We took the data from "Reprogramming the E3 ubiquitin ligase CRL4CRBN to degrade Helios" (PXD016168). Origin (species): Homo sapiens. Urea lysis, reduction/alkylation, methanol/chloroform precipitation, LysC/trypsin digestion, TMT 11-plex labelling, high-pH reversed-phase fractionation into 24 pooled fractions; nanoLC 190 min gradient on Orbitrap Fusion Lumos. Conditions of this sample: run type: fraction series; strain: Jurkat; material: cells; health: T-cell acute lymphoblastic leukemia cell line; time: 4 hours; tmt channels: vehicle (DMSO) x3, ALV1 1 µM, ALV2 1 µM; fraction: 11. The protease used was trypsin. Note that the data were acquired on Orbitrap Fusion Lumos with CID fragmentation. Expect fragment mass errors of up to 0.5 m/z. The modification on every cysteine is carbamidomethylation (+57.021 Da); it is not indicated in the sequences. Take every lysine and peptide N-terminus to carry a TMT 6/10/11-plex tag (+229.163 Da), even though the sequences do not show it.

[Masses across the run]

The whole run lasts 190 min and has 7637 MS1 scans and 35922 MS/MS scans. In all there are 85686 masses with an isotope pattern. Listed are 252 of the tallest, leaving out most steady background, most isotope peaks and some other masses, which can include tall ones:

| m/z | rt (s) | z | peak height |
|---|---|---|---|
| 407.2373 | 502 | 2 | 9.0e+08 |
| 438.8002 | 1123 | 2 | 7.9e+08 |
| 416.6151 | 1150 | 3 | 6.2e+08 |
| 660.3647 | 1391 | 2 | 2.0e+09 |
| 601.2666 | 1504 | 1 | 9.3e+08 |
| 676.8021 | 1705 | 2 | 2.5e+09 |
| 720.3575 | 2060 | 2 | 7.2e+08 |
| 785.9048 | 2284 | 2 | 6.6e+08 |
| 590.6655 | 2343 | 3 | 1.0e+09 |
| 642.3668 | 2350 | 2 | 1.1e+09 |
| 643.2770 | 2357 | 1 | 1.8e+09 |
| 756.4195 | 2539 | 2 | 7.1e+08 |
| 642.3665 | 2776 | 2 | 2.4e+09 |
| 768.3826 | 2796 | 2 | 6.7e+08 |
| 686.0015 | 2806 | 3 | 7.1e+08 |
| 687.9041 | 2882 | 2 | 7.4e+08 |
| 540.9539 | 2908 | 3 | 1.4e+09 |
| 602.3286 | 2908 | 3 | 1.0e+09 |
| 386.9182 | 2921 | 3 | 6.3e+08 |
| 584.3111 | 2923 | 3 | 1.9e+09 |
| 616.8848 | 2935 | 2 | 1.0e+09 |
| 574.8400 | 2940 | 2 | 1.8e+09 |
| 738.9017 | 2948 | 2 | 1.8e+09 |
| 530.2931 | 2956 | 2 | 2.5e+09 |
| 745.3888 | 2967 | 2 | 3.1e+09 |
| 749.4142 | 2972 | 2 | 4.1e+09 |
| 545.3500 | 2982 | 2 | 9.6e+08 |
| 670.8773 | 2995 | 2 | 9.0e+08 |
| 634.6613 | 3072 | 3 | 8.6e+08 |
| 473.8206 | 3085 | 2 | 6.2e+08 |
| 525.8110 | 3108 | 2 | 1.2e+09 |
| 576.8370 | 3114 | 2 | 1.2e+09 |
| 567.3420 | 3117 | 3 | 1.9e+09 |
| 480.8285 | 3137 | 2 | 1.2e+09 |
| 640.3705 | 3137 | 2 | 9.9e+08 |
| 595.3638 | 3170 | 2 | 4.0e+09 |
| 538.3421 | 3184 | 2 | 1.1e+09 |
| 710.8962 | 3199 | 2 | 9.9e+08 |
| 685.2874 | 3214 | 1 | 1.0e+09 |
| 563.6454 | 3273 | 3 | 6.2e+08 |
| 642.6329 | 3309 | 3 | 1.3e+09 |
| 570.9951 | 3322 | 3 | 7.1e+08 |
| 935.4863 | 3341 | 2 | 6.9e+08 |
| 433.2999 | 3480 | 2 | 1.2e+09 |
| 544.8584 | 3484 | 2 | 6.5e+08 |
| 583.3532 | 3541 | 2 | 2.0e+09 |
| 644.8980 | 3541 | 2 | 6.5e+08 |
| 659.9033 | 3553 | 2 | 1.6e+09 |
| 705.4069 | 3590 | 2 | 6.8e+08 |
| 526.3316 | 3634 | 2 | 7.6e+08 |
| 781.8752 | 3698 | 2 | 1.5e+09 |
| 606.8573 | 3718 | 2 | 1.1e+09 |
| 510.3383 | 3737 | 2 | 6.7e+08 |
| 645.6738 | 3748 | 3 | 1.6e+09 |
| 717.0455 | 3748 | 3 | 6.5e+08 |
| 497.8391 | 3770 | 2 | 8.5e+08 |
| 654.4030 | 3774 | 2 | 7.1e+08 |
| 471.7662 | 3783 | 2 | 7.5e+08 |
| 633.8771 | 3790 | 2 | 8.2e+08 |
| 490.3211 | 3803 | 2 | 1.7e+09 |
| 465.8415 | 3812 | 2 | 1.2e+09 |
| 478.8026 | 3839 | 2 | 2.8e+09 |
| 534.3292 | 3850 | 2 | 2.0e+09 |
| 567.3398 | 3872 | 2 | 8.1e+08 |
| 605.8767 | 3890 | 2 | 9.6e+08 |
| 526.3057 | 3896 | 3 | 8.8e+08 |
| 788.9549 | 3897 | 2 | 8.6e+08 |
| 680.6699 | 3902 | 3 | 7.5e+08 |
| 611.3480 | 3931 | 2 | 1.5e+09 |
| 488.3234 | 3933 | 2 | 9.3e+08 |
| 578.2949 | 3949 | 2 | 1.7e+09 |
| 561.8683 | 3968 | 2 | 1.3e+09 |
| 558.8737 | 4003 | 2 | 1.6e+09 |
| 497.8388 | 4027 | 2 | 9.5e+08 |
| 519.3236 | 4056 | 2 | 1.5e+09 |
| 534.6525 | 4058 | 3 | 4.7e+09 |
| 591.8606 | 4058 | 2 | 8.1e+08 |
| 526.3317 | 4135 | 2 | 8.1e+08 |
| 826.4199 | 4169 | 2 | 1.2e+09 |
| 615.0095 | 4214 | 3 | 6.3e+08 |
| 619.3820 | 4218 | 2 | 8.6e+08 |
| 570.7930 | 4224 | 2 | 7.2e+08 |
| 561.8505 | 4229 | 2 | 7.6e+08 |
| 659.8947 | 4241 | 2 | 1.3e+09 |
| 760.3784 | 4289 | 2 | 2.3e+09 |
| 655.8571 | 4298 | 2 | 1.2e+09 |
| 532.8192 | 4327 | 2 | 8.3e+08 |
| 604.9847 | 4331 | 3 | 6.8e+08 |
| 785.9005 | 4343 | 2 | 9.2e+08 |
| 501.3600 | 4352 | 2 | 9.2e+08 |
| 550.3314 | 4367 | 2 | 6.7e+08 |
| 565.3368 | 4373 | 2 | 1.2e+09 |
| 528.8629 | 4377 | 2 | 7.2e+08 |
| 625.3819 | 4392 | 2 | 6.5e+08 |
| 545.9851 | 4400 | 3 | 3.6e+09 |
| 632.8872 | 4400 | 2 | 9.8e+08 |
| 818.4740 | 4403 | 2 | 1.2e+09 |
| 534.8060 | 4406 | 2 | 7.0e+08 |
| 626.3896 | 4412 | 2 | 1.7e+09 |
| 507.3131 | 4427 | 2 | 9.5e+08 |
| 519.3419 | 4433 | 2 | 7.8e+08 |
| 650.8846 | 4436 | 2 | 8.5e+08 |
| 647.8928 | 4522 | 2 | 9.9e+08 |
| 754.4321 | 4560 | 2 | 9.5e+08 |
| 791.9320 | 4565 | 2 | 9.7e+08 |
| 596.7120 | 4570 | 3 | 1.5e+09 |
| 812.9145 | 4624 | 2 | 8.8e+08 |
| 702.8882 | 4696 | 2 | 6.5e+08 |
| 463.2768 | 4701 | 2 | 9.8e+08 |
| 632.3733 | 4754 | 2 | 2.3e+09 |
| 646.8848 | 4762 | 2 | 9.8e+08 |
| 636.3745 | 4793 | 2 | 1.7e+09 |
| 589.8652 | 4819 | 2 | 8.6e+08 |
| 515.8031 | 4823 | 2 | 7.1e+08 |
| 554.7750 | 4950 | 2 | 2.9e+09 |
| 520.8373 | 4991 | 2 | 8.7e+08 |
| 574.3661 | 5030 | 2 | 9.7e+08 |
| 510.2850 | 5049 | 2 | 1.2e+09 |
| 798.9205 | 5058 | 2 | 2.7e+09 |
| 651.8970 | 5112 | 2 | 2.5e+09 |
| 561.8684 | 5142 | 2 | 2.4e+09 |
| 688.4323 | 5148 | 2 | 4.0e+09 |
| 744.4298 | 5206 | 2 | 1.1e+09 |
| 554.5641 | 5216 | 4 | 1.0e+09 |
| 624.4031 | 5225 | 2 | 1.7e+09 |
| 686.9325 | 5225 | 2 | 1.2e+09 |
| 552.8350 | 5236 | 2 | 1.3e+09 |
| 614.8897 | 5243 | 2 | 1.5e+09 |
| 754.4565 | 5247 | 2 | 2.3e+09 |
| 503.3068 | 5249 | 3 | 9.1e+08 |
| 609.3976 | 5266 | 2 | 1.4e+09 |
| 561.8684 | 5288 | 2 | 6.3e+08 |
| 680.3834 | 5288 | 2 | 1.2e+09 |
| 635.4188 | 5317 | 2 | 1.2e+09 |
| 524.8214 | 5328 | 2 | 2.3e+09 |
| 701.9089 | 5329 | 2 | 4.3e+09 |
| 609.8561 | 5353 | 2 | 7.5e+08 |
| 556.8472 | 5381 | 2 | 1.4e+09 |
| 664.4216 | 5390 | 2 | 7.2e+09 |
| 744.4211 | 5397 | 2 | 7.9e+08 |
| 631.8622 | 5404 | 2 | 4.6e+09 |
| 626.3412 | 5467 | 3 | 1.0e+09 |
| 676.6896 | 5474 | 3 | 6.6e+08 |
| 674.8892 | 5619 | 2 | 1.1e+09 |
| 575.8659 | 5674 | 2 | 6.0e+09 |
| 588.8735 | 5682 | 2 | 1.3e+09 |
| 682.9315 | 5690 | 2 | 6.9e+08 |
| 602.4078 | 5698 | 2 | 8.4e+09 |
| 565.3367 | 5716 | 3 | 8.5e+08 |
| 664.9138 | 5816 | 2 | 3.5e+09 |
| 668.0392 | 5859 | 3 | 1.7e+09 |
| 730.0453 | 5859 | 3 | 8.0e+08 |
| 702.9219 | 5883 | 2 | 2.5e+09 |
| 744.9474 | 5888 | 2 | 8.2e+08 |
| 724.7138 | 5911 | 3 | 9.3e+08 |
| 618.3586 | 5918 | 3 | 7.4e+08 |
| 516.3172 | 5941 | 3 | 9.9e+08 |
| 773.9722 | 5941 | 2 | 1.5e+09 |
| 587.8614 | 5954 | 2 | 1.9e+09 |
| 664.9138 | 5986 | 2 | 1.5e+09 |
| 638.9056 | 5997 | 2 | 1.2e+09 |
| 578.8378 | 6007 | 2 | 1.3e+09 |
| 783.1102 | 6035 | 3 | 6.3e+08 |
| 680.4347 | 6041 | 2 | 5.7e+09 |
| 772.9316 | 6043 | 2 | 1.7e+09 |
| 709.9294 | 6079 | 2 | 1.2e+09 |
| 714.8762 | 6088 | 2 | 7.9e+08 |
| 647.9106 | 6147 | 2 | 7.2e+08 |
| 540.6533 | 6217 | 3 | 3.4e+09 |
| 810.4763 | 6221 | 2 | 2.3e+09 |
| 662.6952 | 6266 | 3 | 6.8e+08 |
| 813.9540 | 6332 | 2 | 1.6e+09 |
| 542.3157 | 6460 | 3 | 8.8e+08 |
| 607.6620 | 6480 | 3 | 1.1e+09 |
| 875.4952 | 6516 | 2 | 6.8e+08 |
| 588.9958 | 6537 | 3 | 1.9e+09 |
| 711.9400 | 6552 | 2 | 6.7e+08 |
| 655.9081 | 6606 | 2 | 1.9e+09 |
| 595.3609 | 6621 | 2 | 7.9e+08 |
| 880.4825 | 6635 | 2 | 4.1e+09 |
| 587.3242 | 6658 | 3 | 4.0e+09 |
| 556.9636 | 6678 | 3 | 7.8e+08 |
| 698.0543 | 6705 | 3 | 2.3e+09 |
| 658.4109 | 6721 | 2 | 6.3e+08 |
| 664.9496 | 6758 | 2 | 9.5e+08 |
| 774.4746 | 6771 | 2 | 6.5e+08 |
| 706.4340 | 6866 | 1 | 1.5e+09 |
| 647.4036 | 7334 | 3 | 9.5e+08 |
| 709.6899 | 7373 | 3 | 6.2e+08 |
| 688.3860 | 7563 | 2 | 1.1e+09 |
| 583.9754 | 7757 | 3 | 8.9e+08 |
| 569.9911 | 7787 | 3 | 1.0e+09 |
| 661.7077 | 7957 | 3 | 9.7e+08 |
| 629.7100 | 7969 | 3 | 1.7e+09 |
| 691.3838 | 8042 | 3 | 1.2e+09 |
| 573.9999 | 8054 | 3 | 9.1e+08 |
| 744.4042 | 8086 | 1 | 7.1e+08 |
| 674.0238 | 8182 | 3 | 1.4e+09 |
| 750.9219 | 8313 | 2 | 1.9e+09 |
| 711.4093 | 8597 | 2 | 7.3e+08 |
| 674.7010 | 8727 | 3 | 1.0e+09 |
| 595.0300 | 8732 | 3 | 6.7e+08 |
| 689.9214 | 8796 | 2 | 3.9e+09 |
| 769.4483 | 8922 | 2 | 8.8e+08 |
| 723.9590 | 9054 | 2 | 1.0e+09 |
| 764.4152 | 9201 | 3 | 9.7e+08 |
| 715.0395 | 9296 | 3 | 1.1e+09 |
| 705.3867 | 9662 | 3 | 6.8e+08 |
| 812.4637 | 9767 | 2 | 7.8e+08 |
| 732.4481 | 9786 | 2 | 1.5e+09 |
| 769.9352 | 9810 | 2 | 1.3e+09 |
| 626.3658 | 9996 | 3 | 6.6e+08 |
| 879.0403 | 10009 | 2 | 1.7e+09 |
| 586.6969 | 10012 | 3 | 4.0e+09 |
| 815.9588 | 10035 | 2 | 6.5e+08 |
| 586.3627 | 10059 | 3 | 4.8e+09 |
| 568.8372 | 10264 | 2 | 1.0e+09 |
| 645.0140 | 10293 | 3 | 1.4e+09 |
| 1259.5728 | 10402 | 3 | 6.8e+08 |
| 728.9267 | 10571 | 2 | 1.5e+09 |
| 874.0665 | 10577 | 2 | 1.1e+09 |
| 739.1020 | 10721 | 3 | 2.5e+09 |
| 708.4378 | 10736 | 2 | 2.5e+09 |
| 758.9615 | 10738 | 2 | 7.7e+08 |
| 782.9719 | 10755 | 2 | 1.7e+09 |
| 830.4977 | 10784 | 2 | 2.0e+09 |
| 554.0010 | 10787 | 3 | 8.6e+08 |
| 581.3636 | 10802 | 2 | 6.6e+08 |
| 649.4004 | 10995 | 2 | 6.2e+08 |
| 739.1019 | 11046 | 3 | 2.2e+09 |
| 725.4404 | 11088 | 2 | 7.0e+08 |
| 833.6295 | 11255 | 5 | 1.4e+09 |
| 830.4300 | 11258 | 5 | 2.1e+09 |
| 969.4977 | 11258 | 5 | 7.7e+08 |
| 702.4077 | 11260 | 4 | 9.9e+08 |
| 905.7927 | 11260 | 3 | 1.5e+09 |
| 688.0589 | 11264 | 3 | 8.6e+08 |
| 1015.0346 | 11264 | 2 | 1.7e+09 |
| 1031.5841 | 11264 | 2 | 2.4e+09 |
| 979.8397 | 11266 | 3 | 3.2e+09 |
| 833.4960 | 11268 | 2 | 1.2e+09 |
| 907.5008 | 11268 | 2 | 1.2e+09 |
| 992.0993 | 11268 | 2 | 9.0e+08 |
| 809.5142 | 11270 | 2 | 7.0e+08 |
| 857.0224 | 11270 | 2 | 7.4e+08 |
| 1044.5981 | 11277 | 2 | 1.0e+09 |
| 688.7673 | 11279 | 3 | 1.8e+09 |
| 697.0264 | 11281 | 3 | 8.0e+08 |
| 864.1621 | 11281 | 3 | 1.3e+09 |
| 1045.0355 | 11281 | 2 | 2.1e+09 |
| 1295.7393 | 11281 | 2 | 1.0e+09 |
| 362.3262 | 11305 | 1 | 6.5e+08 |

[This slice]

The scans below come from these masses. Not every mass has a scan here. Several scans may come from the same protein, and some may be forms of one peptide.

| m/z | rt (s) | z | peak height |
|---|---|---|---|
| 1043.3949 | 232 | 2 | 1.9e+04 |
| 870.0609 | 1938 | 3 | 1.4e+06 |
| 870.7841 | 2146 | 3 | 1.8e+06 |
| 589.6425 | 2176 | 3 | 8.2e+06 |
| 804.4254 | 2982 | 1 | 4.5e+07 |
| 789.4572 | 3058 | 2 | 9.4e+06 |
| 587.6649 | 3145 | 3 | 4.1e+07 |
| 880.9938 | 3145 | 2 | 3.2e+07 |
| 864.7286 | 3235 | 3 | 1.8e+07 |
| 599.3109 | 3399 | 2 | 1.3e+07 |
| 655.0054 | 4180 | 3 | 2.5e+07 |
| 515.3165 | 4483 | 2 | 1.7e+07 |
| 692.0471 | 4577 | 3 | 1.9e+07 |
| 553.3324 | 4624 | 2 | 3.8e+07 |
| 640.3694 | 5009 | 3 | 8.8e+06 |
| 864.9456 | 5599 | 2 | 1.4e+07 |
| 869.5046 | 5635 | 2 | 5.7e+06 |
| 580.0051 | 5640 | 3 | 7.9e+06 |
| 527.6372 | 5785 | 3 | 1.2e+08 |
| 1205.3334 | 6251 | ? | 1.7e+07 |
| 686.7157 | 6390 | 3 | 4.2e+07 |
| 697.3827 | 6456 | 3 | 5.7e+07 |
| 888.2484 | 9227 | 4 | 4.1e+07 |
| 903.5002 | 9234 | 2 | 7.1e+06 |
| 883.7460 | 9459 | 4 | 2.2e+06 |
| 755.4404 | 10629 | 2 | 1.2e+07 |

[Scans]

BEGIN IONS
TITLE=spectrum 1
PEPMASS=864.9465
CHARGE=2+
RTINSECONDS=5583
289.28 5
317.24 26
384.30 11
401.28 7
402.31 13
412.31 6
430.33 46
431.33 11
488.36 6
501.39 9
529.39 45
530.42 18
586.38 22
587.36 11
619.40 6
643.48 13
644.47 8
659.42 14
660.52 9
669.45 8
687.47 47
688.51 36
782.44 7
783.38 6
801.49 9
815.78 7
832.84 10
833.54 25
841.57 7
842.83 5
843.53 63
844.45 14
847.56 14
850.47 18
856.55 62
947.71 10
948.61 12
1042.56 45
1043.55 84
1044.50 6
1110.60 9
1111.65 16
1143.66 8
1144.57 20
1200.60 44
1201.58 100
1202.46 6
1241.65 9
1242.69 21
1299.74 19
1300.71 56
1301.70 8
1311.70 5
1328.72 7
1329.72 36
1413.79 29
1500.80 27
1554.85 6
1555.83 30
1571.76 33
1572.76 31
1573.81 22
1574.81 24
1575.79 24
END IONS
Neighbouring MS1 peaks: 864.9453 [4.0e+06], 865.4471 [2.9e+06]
Proposed sequence: SLVGTPYYMSPER
Match confidence: 0.99
Protein: Serine/threonine-protein kinase Nek7 (NEK7, Q8TDX7) (or a close relative)
Interpreted peaks:
- 401.28: y3
- 488.36: y4
- 619.40: y5
- 782.44: y6
- 1042.56: y8
- 1143.66: y9
- 1200.60: y10
- 1299.74: y11
- 317.24: b1
- 430.33: b2
- 529.39: b3
- 586.38: b4
- 687.47: b5
- 947.71: b7
- 1110.60: b8
- 1241.65: b9
- 1328.72: b10
- 1554.85: b12
- 384.30: y3-NH3
- 412.31: b2-H2O
- 669.45: b5-H2O
- 1311.70: b10-NH3
- 289.28: a1
- 402.31: a2
- 501.39: a3
- 659.42: a5
- 431.33: b2 iso1
- 530.42: b3 iso1
- 587.36: b4 iso1

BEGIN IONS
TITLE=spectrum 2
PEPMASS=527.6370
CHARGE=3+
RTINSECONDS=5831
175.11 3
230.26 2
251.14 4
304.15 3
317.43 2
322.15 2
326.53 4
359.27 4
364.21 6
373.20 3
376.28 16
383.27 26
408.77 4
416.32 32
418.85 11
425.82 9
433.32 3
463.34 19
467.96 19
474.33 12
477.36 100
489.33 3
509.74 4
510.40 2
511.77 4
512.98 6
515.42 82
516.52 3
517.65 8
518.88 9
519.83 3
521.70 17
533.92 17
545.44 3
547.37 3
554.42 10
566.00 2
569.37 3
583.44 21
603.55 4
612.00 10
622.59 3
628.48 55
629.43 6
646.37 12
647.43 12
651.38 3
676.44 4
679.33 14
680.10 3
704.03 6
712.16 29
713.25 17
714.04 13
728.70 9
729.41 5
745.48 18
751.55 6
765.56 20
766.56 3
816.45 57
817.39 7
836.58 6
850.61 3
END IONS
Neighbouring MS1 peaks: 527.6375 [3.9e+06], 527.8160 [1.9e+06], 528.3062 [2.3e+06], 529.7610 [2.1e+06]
Proposed sequence: EN[Deamidated]ATVAHLVGALR
Match confidence: 0.98
Protein: FAS-associated death domain protein (FADD, Q13158)
Interpreted peaks:
- 175.11: y1
- 416.32: y4
- 515.42: y5
- 628.48: y6
- 765.56: y7
- 383.27: y7++
- 836.58: y8
- 418.85: y8++
- 518.88: y10++
- 554.42: y11++
- 474.33: b2
- 646.37: b4
- 745.48: b5
- 816.45: b6
- 408.77: b6++
- 477.36: b7++
- 533.92: b8++
- 583.44: b9++
- 647.43: b11++
- 704.03: b12++
- 612.00: b10++ or y12++
- 521.70: p-H2O+++
- 516.52: y5 iso1
- 766.56: y7 iso1
- 817.39: b6 iso1

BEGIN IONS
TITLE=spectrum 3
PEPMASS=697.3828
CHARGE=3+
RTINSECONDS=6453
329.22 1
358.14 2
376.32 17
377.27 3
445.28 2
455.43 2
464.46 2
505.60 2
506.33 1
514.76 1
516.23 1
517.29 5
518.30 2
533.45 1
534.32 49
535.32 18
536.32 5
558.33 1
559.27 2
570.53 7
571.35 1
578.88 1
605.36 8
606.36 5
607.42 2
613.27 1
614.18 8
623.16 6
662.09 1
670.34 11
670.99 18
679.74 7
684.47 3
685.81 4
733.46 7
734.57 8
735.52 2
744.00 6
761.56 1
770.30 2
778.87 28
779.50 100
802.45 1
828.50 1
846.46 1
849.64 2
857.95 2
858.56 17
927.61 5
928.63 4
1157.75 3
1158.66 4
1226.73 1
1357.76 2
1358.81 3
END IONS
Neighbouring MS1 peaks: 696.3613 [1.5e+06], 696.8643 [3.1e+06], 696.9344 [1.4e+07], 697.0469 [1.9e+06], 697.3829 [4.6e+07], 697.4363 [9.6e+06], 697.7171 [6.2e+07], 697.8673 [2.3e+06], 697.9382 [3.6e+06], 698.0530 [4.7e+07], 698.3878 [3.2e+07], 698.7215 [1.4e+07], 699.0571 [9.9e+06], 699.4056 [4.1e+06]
Proposed sequence: no reliable match

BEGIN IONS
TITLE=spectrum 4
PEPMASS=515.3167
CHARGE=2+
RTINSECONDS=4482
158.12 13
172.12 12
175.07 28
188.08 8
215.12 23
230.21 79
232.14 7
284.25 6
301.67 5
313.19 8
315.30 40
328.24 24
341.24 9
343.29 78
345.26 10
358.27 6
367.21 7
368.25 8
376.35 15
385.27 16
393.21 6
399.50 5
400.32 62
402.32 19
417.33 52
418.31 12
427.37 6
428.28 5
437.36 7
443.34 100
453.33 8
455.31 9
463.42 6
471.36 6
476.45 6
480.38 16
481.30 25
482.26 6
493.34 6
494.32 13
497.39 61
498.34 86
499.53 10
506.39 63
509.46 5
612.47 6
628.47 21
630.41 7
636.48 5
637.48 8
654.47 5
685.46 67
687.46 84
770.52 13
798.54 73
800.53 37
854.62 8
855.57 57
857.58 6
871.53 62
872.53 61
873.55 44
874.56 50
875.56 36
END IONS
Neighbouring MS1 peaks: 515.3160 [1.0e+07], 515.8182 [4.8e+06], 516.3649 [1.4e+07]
Proposed sequence: LGDLGLGR
Match confidence: 0.99
Protein: Serine/threonine-protein kinase Nek7 (NEK7, Q8TDX7) (or a close relative)
Interpreted peaks:
- 175.07: y1
- 232.14: y2
- 345.26: y3
- 402.32: y4
- 630.41: y6
- 687.46: y7
- 343.29: b1
- 400.32: b2
- 628.47: b4
- 685.46: b5
- 798.54: b6
- 855.57: b7
- 158.12: y1-NH3
- 215.12: y2-NH3
- 328.24: y3-NH3
- 385.27: y4-NH3
- 612.47: y6-H2O
- 315.30: a1
- 770.52: a6
- 506.39: p-H2O++

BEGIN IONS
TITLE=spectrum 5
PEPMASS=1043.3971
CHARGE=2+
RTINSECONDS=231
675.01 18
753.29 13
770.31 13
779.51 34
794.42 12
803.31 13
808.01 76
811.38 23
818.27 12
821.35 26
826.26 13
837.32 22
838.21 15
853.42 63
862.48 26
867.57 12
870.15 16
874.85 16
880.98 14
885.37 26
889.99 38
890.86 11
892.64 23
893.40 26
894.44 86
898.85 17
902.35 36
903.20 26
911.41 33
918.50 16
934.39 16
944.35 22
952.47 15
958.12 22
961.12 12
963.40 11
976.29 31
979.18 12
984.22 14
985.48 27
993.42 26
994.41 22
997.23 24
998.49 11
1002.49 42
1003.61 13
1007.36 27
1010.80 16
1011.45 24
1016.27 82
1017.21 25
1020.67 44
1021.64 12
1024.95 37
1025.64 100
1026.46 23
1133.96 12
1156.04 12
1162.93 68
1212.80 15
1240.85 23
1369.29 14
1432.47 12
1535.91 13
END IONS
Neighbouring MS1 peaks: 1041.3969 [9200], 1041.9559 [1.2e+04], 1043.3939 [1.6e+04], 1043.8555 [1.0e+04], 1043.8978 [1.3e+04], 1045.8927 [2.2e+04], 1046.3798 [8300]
Proposed sequence: no reliable match

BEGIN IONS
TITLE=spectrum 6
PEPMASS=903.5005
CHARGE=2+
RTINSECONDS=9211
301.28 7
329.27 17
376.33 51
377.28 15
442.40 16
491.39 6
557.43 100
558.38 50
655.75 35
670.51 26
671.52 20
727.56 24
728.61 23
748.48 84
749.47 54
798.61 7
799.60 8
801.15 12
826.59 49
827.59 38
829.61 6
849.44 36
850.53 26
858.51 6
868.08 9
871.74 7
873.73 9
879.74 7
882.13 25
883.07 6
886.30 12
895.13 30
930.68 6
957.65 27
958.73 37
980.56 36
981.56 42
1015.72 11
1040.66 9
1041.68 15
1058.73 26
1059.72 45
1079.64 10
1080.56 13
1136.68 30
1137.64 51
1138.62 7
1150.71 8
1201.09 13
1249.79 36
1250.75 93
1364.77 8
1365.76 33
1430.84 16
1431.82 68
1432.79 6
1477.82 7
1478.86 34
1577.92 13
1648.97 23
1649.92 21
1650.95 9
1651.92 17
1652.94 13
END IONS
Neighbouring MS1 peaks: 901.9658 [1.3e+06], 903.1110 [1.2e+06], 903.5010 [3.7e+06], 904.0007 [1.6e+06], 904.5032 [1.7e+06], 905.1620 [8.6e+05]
Proposed sequence: VIDLGVMTPCDK
Match confidence: 0.99
Protein: Methionine synthase (MTR, Q99707)
Interpreted peaks:
- 376.33: y1
- 491.39: y2
- 748.48: y4
- 849.44: y5
- 980.56: y6
- 1079.64: y7
- 1136.68: y8
- 1249.79: y9
- 1364.77: y10
- 1477.82: y11
- 329.27: b1
- 442.40: b2
- 557.43: b3
- 670.51: b4
- 727.56: b5
- 826.59: b6
- 957.65: b7
- 1058.73: b8
- 1430.84: b11
- 1040.66: b8-H2O
- 1137.64: b9-H2O
- 301.28: a1
- 798.61: a6
- 377.28: y1 iso1
- 1138.62: b9-H2O iso1

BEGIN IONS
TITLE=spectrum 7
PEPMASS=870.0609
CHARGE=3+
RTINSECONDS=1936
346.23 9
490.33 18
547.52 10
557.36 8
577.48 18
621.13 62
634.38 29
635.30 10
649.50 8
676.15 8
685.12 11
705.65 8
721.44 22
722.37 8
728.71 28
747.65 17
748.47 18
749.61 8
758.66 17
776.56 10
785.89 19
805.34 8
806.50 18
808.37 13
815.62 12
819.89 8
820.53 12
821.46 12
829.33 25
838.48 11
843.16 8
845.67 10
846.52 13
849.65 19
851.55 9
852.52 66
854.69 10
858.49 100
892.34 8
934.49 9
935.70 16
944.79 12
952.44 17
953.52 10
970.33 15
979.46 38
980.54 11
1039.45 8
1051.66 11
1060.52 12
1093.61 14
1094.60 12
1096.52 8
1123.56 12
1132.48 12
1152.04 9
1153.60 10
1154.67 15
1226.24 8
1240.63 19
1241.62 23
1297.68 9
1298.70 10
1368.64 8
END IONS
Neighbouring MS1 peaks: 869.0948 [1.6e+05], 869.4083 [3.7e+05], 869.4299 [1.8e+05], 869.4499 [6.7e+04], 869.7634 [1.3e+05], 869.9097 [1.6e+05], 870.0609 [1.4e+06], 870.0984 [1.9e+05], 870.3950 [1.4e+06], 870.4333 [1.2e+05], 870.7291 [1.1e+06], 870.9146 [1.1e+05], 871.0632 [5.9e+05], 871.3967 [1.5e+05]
Proposed sequence: QAQM[Oxidation]FQNFGGTGGSSGSSGSGSGGGR
Match confidence: 0.99
Protein: Transcription factor 20 (TCF20, Q9UGU0)
Interpreted peaks:
- 346.23: y4
- 490.33: y6
- 634.38: y8
- 721.44: y9
- 808.37: y10
- 952.44: y12
- 1039.45: y13
- 1096.52: y14
- 1153.60: y15
- 1368.64: y18
- 685.12: y18++
- 758.66: y19++
- 815.62: y20++
- 557.36: b3
- 851.55: b5
- 979.46: b6
- 1093.61: b7
- 1240.63: b8
- 621.13: b8++
- 1297.68: b9
- 649.50: b9++
- 944.79: b17++
- 934.49: y12-H2O
- 776.56: b13-H2O++
- 935.70: b17-H2O++
- 577.48: y15++ or y7
- 635.30: y8 iso1
- 722.37: y9 iso1
- 953.52: y12 iso1
- 980.54: b6 iso1
- 1094.60: b7 iso1

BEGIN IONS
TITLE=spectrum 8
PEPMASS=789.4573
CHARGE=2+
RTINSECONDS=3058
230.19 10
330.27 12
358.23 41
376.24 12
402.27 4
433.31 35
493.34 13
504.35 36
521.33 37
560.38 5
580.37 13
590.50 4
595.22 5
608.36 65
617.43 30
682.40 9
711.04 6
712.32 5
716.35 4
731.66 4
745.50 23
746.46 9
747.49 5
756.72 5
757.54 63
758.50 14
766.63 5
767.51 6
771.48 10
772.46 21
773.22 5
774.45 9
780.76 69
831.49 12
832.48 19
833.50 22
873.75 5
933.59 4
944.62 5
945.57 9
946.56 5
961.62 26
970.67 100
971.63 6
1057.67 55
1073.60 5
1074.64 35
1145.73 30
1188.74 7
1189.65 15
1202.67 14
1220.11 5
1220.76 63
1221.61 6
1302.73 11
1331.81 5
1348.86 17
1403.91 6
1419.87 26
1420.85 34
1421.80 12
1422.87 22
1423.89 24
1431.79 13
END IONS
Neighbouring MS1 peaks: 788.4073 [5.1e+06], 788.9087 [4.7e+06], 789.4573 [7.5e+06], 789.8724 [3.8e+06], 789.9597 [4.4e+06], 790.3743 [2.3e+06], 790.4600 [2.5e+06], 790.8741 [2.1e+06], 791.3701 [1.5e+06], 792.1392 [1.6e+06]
Proposed sequence: QYSPQQLAGK
Match confidence: 0.99
Protein: Hydroxymethylglutaryl-CoA synthase, cytoplasmic (HMGCS1, Q01581)
Interpreted peaks:
- 376.24: y1
- 433.31: y2
- 504.35: y3
- 617.43: y4
- 745.50: y5
- 970.67: y7
- 1057.67: y8
- 1220.76: y9
- 358.23: b1
- 521.33: b2
- 608.36: b3
- 833.50: b5
- 961.62: b6
- 1074.64: b7
- 1145.73: b8
- 1202.67: b9
- 590.50: b3-H2O
- 944.62: b6-NH3
- 330.27: a1
- 493.34: a2
- 580.37: a3
- 933.59: a6
- 780.76: p-H2O++
- 746.46: y5 iso1
- 971.63: y7 iso1
- 1221.61: y9 iso1

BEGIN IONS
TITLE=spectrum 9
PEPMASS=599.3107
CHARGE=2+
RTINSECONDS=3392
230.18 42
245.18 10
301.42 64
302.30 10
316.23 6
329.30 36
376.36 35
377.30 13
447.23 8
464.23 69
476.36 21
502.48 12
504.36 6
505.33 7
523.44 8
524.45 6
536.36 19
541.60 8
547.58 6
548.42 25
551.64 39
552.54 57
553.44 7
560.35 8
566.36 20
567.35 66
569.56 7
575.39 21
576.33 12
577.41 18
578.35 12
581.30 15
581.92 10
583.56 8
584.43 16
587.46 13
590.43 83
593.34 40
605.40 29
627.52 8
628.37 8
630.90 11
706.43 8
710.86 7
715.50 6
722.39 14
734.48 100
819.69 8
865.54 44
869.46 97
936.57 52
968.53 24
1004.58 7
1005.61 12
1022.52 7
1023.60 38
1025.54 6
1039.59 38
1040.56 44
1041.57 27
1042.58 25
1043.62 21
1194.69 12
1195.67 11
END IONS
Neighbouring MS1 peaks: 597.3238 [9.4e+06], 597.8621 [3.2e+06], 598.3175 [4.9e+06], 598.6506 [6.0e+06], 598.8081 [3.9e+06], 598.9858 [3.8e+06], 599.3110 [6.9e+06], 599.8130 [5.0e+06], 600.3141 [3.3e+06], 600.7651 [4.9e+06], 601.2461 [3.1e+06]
Proposed sequence: VFEEMASR
Match confidence: 0.99
Protein: Glucocorticoid-induced transcript 1 protein (GLCCI1, Q86VQ1)
Interpreted peaks:
- 464.23: y4
- 593.34: y5
- 722.39: y6
- 869.46: y7
- 329.30: b1
- 476.36: b2
- 605.40: b3
- 734.48: b4
- 865.54: b5
- 936.57: b6
- 1023.60: b7
- 245.18: y2-NH3
- 316.23: y3-NH3
- 447.23: y4-NH3
- 575.39: y5-H2O
- 587.46: b3-H2O
- 1005.61: b7-H2O
- 301.42: a1
- 577.41: a3
- 706.43: a4
- 590.43: p-H2O++

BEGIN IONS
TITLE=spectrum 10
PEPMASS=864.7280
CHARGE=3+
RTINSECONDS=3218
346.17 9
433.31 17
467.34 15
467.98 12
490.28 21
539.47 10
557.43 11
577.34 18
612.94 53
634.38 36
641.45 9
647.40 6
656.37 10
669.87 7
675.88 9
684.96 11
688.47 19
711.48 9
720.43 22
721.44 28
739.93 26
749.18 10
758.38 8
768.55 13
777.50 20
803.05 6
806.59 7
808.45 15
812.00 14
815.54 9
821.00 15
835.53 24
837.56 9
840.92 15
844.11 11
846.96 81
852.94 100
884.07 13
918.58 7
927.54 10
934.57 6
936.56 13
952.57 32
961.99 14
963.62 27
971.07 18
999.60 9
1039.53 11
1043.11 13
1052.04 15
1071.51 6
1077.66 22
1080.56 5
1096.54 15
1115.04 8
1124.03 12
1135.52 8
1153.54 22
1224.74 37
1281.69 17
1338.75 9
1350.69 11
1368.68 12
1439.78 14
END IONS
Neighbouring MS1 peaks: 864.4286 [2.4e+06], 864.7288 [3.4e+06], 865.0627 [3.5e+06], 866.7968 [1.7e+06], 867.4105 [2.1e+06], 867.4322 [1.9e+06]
Compared with scan 7, this peptide measures about 16.00 Da lighter. Shared peaks include that scan's y12, y13, y14, y15, y18, y18++, y19++ and y20++. Shifted by that mass, divided by the ion's charge: that scan's b5 to 835.53, b6 to 963.62, b7 to 1077.66, b8 to 1224.74, b8++ to 612.94.
Proposed sequence: QAQMFQNFGGTGGSSGSSGSGSGGGR
Match confidence: 0.99
Protein: Transcription factor 20 (TCF20, Q9UGU0)
Interpreted peaks:
- 346.17: y4
- 433.31: y5
- 490.28: y6
- 577.34: y7
- 634.38: y8
- 721.44: y9
- 808.45: y10
- 952.57: y12
- 1039.53: y13
- 1096.54: y14
- 1153.54: y15
- 656.37: y17++
- 1368.68: y18
- 684.96: y18++
- 758.38: y19++
- 815.54: y20++
- 557.43: b3
- 688.47: b4
- 835.53: b5
- 963.62: b6
- 1077.66: b7
- 1224.74: b8
- 612.94: b8++
- 1281.69: b9
- 1338.75: b10
- 669.87: b10++
- 1439.78: b11
- 777.50: b13++
- 821.00: b14++
- 936.56: b17++
- 1052.04: b20++
- 1080.56: b21++
- 1124.03: b22++
- 934.57: y12-H2O
- 1135.52: y15-H2O
- 647.40: y17-H2O++
- 1350.69: y18-H2O
- 675.88: y18-H2O++
- 806.59: y20-H2O++
- 768.55: b13-H2O++
- 812.00: b14-H2O++
- 884.07: b16-H2O++
- 927.54: b17-H2O++
- 971.07: b18-H2O++
- 999.60: b19-H2O++
- 1043.11: b20-H2O++
- 1071.51: b21-H2O++
- 1115.04: b22-H2O++
- 539.47: b3-H2O or b7++

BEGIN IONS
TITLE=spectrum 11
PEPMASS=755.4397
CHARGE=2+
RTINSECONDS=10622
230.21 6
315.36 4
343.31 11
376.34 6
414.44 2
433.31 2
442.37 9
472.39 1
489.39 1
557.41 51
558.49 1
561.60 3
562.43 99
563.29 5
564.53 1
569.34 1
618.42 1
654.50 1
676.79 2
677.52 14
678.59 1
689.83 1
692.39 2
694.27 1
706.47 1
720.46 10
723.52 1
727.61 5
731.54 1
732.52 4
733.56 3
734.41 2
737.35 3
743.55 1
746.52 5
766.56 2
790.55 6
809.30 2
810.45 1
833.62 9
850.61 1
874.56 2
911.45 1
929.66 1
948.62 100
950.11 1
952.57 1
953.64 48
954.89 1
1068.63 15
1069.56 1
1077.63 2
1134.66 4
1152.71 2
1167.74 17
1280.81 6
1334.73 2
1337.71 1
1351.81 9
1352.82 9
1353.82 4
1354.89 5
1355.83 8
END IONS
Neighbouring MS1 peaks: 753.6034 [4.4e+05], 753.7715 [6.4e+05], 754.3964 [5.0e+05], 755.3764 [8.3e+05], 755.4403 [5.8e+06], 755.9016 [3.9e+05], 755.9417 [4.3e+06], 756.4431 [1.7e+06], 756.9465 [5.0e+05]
Proposed sequence: LVDYIDWK
Match confidence: 0.99
Protein: Methionine synthase (MTR, Q99707)
Interpreted peaks:
- 376.34: y1
- 562.43: y2
- 677.52: y3
- 790.55: y4
- 953.64: y5
- 1068.63: y6
- 1167.74: y7
- 343.31: b1
- 442.37: b2
- 557.41: b3
- 720.46: b4
- 833.62: b5
- 948.62: b6
- 1134.66: b7
- 315.36: a1
- 414.44: a2
- 746.52: p-H2O++
- 558.49: b3 iso1
- 563.29: y2 iso1
- 678.59: y3 iso1
- 1069.56: y6 iso1

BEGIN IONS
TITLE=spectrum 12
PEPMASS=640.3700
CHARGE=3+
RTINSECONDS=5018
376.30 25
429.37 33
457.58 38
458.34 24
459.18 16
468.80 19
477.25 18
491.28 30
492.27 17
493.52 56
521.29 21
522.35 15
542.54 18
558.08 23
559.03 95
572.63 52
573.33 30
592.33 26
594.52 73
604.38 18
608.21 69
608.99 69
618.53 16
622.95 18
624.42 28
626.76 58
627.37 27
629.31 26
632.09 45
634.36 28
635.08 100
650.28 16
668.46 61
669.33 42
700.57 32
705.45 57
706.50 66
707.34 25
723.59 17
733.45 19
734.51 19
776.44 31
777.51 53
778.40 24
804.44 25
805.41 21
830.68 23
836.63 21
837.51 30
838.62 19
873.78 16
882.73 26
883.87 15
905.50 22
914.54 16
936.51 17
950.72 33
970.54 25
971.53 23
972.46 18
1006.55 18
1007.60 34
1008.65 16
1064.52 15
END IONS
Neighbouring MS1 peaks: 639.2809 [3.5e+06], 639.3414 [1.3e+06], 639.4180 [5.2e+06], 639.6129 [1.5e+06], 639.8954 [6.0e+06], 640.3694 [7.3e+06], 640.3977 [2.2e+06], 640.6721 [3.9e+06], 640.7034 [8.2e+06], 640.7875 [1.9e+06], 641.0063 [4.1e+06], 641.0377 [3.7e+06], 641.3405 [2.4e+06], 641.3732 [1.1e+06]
Proposed sequence: VEPIPAIGHATLGTASR
Match confidence: 0.99
Protein: Forkhead box protein K2 (FOXK2, Q01167)
Interpreted peaks:
- 491.28: y5
- 604.38: y6
- 705.45: y7
- 776.44: y8
- 457.58: y9++
- 970.54: y10
- 542.54: y11++
- 626.76: y13++
- 668.46: b4
- 836.63: b6
- 1006.55: b8
- 572.63: b9++
- 608.21: b10++

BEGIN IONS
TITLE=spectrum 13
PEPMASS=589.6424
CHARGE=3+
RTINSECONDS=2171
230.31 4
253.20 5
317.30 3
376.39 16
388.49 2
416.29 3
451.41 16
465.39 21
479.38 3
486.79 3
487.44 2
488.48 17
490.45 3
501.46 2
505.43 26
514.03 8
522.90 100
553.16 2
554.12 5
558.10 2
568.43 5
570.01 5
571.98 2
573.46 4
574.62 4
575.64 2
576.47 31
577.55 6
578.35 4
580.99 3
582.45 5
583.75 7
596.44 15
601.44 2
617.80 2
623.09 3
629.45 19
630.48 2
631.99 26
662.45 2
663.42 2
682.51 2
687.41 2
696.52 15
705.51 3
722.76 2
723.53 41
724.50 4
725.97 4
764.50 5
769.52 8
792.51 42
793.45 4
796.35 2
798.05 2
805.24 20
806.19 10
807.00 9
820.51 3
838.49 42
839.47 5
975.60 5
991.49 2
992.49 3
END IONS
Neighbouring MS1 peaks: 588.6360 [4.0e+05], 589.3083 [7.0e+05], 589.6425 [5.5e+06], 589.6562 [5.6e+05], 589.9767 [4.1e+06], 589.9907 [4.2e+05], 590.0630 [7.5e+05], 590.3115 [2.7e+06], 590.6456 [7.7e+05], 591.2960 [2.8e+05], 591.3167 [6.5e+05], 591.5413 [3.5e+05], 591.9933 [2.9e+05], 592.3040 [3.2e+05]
Proposed sequence: SPSQYHDFAEK
Match confidence: 0.99
Protein: Transcription factor 20 (TCF20, Q9UGU0)
Interpreted peaks:
- 376.39: y1
- 505.43: y2
- 576.47: y3
- 723.53: y4
- 838.49: y5
- 975.60: y6
- 488.48: y6++
- 570.01: y7++
- 725.97: y10++
- 317.30: b1
- 501.46: b3
- 629.45: b4
- 792.51: b5
- 465.39: b6++
- 522.90: b7++
- 596.44: b8++
- 631.99: b9++
- 696.52: b10++
- 487.44: y2-H2O
- 705.51: y4-H2O
- 820.51: y5-H2O
- 514.03: b7-H2O++
- 577.55: y3 iso1
- 630.48: b4 iso1
- 724.50: y4 iso1
- 793.45: b5 iso1
- 839.47: y5 iso1

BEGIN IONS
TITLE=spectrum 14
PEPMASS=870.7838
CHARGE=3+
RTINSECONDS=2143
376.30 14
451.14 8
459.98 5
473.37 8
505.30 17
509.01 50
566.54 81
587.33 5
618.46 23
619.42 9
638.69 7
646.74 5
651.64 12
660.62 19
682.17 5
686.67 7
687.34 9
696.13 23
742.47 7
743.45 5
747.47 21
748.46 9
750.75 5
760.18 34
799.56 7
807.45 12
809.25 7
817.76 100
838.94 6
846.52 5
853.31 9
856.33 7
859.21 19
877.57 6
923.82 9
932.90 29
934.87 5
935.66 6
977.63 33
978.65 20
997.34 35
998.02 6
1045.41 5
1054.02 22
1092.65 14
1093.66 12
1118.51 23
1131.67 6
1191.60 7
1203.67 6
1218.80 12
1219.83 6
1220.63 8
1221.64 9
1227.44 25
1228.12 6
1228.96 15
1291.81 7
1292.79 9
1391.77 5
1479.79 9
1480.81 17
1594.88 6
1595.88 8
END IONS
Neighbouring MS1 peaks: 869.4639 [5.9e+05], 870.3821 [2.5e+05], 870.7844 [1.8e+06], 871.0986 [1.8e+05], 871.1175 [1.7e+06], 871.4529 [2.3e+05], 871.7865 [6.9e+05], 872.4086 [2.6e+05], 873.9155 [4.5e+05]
Proposed sequence: KQGEDN[Deamidated]STAQDTEELEK
Match confidence: 0.95
Protein: Protein LYRIC (MTDH, Q86UE4)
Interpreted peaks:
- 376.30: y1
- 505.30: y2
- 618.46: y3
- 747.47: y4
- 977.63: y6
- 1092.65: y7
- 1220.63: y8
- 1291.81: y9
- 1479.79: y11
- 1594.88: y12
- 587.33: b1
- 509.01: b5++
- 1131.67: b6
- 566.54: b6++
- 1218.80: b7
- 660.62: b8++
- 696.13: b9++
- 760.18: b10++
- 817.76: b11++
- 932.90: b13++
- 997.34: b14++
- 1118.51: b16++
- 1203.67: y8-NH3
- 846.52: y13-H2O++
- 651.64: b8-H2O++
- 859.21: b12-H2O++
- 619.42: y3 iso1
- 748.46: y4 iso1
- 978.65: y6 iso1
- 1219.83: b7 iso1

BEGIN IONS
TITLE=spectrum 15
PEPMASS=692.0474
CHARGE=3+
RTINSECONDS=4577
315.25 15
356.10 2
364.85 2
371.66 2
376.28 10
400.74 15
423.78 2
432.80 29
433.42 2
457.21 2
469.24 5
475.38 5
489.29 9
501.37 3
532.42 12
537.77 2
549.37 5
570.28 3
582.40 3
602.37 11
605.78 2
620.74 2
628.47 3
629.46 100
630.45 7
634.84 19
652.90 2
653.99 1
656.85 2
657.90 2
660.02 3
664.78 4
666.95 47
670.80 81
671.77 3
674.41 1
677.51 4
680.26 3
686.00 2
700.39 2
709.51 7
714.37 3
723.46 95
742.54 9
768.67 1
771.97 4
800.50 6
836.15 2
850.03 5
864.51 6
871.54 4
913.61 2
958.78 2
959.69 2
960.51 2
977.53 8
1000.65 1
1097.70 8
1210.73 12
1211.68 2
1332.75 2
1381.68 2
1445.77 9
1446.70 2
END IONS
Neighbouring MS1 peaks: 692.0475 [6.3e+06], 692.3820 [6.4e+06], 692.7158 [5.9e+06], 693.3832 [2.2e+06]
Proposed sequence: RDTM[Oxidation]DLPEELPGVK
Match confidence: 0.99
Protein: Methylmalonyl-CoA mutase, mitochondrial (MMUT, P22033)
Interpreted peaks:
- 376.28: y1
- 475.38: y2
- 532.42: y3
- 629.46: y4
- 315.25: y4++
- 742.54: y5
- 871.54: y6
- 1000.65: y7
- 1097.70: y8
- 549.37: y8++
- 1210.73: y9
- 605.78: y9++
- 501.37: b2
- 864.51: b5
- 432.80: b5++
- 977.53: b6
- 489.29: b6++
- 1332.75: b9
- 666.95: b9++
- 1445.77: b10
- 723.46: b10++
- 771.97: b11++
- 800.50: b12++
- 850.03: b13++
- 657.90: b9-H2O++
- 714.37: b10-H2O++
- 602.37: b3 or b8++
- 630.45: y4 iso1
- 1211.68: y9 iso1
- 1446.70: b10 iso1

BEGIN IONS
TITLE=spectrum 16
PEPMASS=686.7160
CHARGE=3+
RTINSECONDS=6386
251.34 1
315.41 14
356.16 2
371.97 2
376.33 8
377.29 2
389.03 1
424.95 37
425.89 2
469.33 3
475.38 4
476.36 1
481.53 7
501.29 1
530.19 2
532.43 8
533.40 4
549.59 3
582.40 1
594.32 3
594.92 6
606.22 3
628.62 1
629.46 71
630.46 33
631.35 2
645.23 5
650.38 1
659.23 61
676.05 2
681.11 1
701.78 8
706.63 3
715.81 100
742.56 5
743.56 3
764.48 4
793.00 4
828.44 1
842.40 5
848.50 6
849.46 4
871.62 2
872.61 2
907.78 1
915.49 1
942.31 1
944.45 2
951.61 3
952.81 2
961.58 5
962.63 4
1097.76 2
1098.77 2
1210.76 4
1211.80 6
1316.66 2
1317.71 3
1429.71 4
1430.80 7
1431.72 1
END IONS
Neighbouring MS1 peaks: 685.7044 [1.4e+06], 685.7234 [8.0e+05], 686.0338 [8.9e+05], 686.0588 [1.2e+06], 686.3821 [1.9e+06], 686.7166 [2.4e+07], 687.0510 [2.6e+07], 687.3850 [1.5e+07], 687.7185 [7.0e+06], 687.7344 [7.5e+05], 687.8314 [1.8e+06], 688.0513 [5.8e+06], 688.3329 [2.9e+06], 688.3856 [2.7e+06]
Compared with scan 15, the neutral mass is about 15.99 Da lighter. Recurring here: that scan's y3, y4, y4++, y5, y6, y8, y8++ and y9. Shifted by that mass, divided by the ion's charge: that scan's b5 to 848.50, b5++ to 424.95, b6 to 961.58, b6++ to 481.53, b9 to 1316.66.
Proposed sequence: RDTMDLPEELPGVK
Match confidence: 0.99
Protein: Methylmalonyl-CoA mutase, mitochondrial (MMUT, P22033)
Interpreted peaks:
- 376.33: y1
- 475.38: y2
- 532.43: y3
- 629.46: y4
- 315.41: y4++
- 742.56: y5
- 871.62: y6
- 1097.76: y8
- 549.59: y8++
- 1210.76: y9
- 848.50: b5
- 424.95: b5++
- 961.58: b6
- 481.53: b6++
- 594.32: b8++
- 1316.66: b9
- 659.23: b9++
- 1429.71: b10
- 715.81: b10++
- 944.45: b6-NH3
- 377.29: y1 iso1
- 476.36: y2 iso1
- 533.40: y3 iso1
- 630.46: y4 iso1
- 743.56: y5 iso1
- 849.46: b5 iso1

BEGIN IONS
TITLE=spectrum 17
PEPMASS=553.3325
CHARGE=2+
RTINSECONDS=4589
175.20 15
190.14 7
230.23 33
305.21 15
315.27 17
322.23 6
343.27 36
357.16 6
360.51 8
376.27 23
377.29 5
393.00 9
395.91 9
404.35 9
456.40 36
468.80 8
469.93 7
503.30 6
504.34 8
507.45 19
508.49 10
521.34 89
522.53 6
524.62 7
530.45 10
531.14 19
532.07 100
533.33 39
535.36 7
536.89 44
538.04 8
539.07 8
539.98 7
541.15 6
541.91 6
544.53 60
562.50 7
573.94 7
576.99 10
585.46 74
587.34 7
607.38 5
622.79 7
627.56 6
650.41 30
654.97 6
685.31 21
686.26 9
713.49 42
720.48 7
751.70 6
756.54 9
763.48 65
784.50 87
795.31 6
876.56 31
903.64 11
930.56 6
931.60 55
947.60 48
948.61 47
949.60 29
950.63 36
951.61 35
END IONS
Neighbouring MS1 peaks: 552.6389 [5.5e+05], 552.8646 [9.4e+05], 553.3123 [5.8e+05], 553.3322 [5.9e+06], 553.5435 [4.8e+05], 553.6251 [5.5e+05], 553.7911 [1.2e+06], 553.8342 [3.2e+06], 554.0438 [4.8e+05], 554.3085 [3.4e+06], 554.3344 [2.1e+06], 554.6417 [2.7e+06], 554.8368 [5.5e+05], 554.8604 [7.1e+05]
Proposed sequence: LIEQAFR
Match confidence: 0.90
Close rivals: LLEQAFR 0.05
Protein: Forkhead box protein K2 (FOXK2, Q01167) (or a close relative)
Interpreted peaks (first sequence):
- 175.20: y1
- 322.23: y2
- 521.34: y4
- 650.41: y5
- 763.48: y6
- 343.27: b1
- 456.40: b2
- 585.46: b3
- 713.49: b4
- 784.50: b5
- 931.60: b6
- 305.21: y2-NH3
- 376.27: y3-NH3
- 503.30: y4-H2O
- 504.34: y4-NH3
- 315.27: a1
- 756.54: a5
- 903.64: a6
- 544.53: p-H2O++
- 377.29: y3-NH3 iso1
- 522.53: y4 iso1

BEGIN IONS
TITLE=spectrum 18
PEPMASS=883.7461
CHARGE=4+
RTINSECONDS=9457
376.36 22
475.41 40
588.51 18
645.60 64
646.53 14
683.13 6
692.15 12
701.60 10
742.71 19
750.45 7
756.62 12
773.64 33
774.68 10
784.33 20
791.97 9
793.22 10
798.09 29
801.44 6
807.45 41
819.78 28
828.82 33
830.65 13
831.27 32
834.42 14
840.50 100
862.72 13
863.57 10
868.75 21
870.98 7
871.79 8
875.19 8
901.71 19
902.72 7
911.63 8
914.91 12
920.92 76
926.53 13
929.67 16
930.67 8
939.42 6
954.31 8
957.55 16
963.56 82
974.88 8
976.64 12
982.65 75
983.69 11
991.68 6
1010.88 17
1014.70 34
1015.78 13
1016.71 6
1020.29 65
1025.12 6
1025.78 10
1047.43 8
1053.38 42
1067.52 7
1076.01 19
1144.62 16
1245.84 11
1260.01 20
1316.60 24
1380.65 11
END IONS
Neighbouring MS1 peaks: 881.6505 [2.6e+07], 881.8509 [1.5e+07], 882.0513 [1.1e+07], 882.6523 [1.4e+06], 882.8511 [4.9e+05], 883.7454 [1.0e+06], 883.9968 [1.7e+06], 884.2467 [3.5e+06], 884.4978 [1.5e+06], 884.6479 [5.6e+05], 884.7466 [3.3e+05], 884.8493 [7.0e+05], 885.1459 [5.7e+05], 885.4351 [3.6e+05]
Proposed sequence: STGLILDSGATHTTAIPVHD[Dehydrated]GYVLQQGIVK
Match confidence: 0.70
Close rivals: STGLILDSGATHTT[Dehydrated]AIPVHDGYVLQQGIVK 0.10
Protein: Actin-like protein 6A (ACTL6A, O96019), if the peptide is right
Interpreted peaks (first sequence):
- 376.36: y1
- 645.60: y4
- 773.64: y5
- 901.71: y6
- 1014.70: y7
- 939.42: y15++
- 974.88: y16++
- 1025.12: y17++
- 1076.01: y18++
- 868.75: y23+++
- 701.60: b5
- 929.67: b7
- 1245.84: b11
- 692.15: b12++
- 742.71: b13++
- 793.22: b14++
- 828.82: b15++
- 807.45: b22+++
- 1260.01: b23++
- 840.50: b23+++
- 1316.60: b24++
- 1380.65: b25++
- 920.92: b25+++
- 963.56: b26+++
- 1053.38: b29+++
- 756.62: y5-NH3
- 911.63: b7-H2O
- 819.78: b15-H2O++
- 475.41: y2 or b3
- 588.51: y3 or b4
- 982.65: y26+++ or b27+++
- 1020.29: y27+++ or b28+++
- 1144.62: b10 or y19++
- 646.53: y4 iso1
- 774.68: y5 iso1
- 902.72: y6 iso1
- 930.67: b7 iso1
- 1015.78: y7 iso1

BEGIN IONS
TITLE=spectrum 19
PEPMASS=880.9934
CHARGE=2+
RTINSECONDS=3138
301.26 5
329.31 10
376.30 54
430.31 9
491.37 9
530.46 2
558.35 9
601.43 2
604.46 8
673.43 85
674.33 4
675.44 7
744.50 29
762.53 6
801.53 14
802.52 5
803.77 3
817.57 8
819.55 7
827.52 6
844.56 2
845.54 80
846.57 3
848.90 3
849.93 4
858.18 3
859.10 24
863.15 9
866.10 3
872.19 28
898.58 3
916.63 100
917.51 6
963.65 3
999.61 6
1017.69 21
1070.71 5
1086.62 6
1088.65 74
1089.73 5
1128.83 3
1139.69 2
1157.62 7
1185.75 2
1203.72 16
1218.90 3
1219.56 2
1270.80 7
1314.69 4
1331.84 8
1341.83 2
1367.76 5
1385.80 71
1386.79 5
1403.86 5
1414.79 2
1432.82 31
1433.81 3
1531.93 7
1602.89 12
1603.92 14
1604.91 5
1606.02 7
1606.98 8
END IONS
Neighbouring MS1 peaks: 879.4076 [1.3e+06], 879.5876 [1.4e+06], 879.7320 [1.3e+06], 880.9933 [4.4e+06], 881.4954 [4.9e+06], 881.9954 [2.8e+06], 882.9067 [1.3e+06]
Proposed sequence: VTQDATPGSALDK
Match confidence: 0.99
Protein: Hydroxymethylglutaryl-CoA synthase, cytoplasmic (HMGCS1, Q01581)
Interpreted peaks:
- 376.30: y1
- 491.37: y2
- 604.46: y3
- 675.44: y4
- 762.53: y5
- 819.55: y6
- 916.63: y7
- 1017.69: y8
- 1088.65: y9
- 1203.72: y10
- 1331.84: y11
- 1432.82: y12
- 329.31: b1
- 430.31: b2
- 558.35: b3
- 673.43: b4
- 744.50: b5
- 845.54: b6
- 1086.62: b9
- 1157.62: b10
- 1270.80: b11
- 1385.80: b12
- 801.53: y6-H2O
- 898.58: y7-H2O
- 1070.71: y9-H2O
- 1185.75: y10-H2O
- 1314.69: y11-NH3
- 1414.79: y12-H2O
- 827.52: b6-H2O
- 1139.69: b10-H2O
- 1367.76: b12-H2O
- 301.26: a1
- 530.46: a3
- 817.57: a6
- 872.19: p-H2O++
- 674.33: b4 iso1
- 846.57: b6 iso1
- 917.51: y7 iso1
- 1089.73: y9 iso1
- 1386.79: b12 iso1
- 1433.81: y12 iso1

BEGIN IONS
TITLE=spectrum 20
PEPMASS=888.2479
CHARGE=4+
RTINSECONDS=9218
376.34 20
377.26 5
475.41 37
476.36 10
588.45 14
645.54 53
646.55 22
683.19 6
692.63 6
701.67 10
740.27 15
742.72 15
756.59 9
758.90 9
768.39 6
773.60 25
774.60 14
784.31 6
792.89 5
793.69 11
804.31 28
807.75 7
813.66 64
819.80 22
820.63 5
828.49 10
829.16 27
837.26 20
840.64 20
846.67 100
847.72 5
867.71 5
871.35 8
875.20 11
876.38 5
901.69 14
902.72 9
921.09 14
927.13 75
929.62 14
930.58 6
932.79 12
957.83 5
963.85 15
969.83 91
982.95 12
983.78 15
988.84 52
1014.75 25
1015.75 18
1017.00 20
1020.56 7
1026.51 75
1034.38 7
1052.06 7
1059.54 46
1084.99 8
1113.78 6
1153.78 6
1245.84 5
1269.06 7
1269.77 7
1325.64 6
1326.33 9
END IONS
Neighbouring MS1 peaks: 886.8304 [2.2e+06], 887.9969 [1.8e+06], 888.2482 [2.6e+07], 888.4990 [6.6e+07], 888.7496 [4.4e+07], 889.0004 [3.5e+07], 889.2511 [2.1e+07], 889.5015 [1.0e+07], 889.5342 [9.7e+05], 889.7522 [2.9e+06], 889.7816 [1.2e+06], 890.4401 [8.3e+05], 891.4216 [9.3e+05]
Proposed sequence: STGLILDSGATHTTAIPVHDGYVLQQGIVK
Match confidence: 0.99
Protein: Actin-like protein 6A (ACTL6A, O96019)
Interpreted peaks:
- 376.34: y1
- 475.41: y2
- 645.54: y4
- 773.60: y5
- 901.69: y6
- 1014.75: y7
- 1113.78: y8
- 793.69: y12++
- 983.78: y16++
- 1034.38: y17++
- 1084.99: y18++
- 929.62: b7
- 1245.84: b11
- 742.72: b13++
- 828.49: b15++
- 758.90: b21+++
- 756.59: y5-NH3
- 588.45: b4 or y3
- 701.67: b5 or b19+++
- 377.26: y1 iso1
- 476.36: y2 iso1
- 646.55: y4 iso1
- 774.60: y5 iso1
- 902.72: y6 iso1
- 930.58: b7 iso1
- 1015.75: y7 iso1

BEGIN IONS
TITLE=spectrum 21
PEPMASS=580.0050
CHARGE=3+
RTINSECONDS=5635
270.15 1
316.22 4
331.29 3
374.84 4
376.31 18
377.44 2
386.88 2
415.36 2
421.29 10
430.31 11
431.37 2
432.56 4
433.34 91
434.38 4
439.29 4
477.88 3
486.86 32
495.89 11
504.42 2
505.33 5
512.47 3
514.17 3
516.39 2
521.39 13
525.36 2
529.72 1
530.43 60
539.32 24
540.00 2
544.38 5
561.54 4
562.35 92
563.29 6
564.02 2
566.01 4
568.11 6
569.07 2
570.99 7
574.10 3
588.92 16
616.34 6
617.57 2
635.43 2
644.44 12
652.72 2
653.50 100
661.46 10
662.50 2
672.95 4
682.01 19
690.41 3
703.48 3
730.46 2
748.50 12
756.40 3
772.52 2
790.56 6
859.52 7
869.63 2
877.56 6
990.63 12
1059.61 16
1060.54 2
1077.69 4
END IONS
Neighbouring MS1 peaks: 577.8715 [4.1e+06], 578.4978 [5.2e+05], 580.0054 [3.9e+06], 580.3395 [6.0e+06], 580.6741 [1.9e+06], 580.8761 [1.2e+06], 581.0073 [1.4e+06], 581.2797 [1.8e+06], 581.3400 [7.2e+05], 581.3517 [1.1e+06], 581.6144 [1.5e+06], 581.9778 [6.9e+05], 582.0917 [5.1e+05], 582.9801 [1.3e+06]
Proposed sequence: VSSLSSSLSVEGK
Match confidence: 0.99
Protein: Transcription factor Gibbin (AHDC1, Q5TGY3)
Interpreted peaks:
- 376.31: y1
- 433.34: y2
- 562.35: y3
- 661.46: y4
- 331.29: y4++
- 748.50: y5
- 374.84: y5++
- 616.34: b4
- 703.48: b5
- 790.56: b6
- 877.56: b7
- 439.29: b7++
- 990.63: b8
- 495.89: b8++
- 1077.69: b9
- 539.32: b9++
- 588.92: b10++
- 653.50: b11++
- 682.01: b12++
- 415.36: y2-H2O
- 544.38: y3-H2O
- 859.52: b7-H2O
- 430.31: b7-H2O++
- 486.86: b8-H2O++
- 1059.61: b9-H2O
- 530.43: b9-H2O++
- 672.95: b12-H2O++
- 644.44: y4-NH3 or b11-H2O++
- 377.44: y1 iso1
- 434.38: y2 iso1
- 563.29: y3 iso1
- 662.50: y4 iso1
- 1060.54: b9-H2O iso1

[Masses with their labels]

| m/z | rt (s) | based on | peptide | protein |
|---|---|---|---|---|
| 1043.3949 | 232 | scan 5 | no label | - |
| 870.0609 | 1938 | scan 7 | QAQM[Oxidation]FQNFGGTGGSSGSSGSGSGGGR | TCF20 |
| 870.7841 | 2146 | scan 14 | KQGEDN[Deamidated]STAQDTEELEK | MTDH |
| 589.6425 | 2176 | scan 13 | SPSQYHDFAEK | TCF20 |
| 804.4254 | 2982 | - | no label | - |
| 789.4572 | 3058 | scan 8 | QYSPQQLAGK | HMGCS1 |
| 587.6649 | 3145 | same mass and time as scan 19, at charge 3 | VTQDATPGSALDK | HMGCS1 |
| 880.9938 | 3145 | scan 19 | VTQDATPGSALDK | HMGCS1 |
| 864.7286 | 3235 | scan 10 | QAQMFQNFGGTGGSSGSSGSGSGGGR | TCF20 |
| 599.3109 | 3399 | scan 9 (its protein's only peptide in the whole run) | VFEEMASR | GLCCI1 (rests on one peptide) |
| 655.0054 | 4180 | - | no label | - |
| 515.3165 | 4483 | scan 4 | LGDLGLGR | NEK7 (or a close relative) |
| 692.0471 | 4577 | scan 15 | RDTM[Oxidation]DLPEELPGVK | MMUT |
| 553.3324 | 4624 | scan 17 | LIEQAFR | FOXK2 (or a close relative) |
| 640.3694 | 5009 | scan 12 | VEPIPAIGHATLGTASR | FOXK2 |
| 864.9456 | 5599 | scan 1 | SLVGTPYYMSPER | NEK7 (or a close relative) |
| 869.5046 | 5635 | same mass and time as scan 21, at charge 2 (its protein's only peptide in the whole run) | VSSLSSSLSVEGK | AHDC1 (rests on one peptide) |
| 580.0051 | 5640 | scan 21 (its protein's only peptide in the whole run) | VSSLSSSLSVEGK | AHDC1 (rests on one peptide) |
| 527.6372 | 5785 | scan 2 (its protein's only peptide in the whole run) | EN[Deamidated]ATVAHLVGALR | FADD (rests on one peptide) |
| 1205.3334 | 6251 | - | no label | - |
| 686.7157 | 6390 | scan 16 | RDTMDLPEELPGVK | MMUT |
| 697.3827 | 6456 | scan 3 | no label | - |
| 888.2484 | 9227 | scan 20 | STGLILDSGATHTTAIPVHDGYVLQQGIVK | ACTL6A |
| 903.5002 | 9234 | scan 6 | VIDLGVMTPCDK | MTR |
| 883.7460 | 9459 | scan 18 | STGLILDSGATHTTAIPVHD[Dehydrated]GYVLQQGIVK (uncertain) | ACTL6A, if the peptide is right |
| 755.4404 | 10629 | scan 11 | LVDYIDWK | MTR |

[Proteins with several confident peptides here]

- Scans 1 and 4: 2 peptides of Serine/threonine-protein kinase Nek7 (NEK7, Q8TDX7). These scans cover residues 177-184 and 195-207 of its 302 residues. Each could also come from a close relative.
- Scans 6 and 11: 2 peptides of Methionine synthase (MTR, Q99707). These scans cover residues 803-814 and 969-976 of its 1265 residues.
- Scans 7, 10 and 13: 2 peptides of Transcription factor 20 (TCF20, Q9UGU0). These scans cover residues 34-59 and 1005-1015 of its 1960 residues.
- Scans 8 and 19: 2 peptides of Hydroxymethylglutaryl-CoA synthase, cytoplasmic (HMGCS1, Q01581). These scans cover residues 359-368 and 388-400 of its 520 residues.
- Scans 12 and 17: 2 peptides of Forkhead box protein K2 (FOXK2, Q01167). These scans cover residues 342-348 and 528-544 of its 660 residues. 1 of the peptides could also come from a close relative.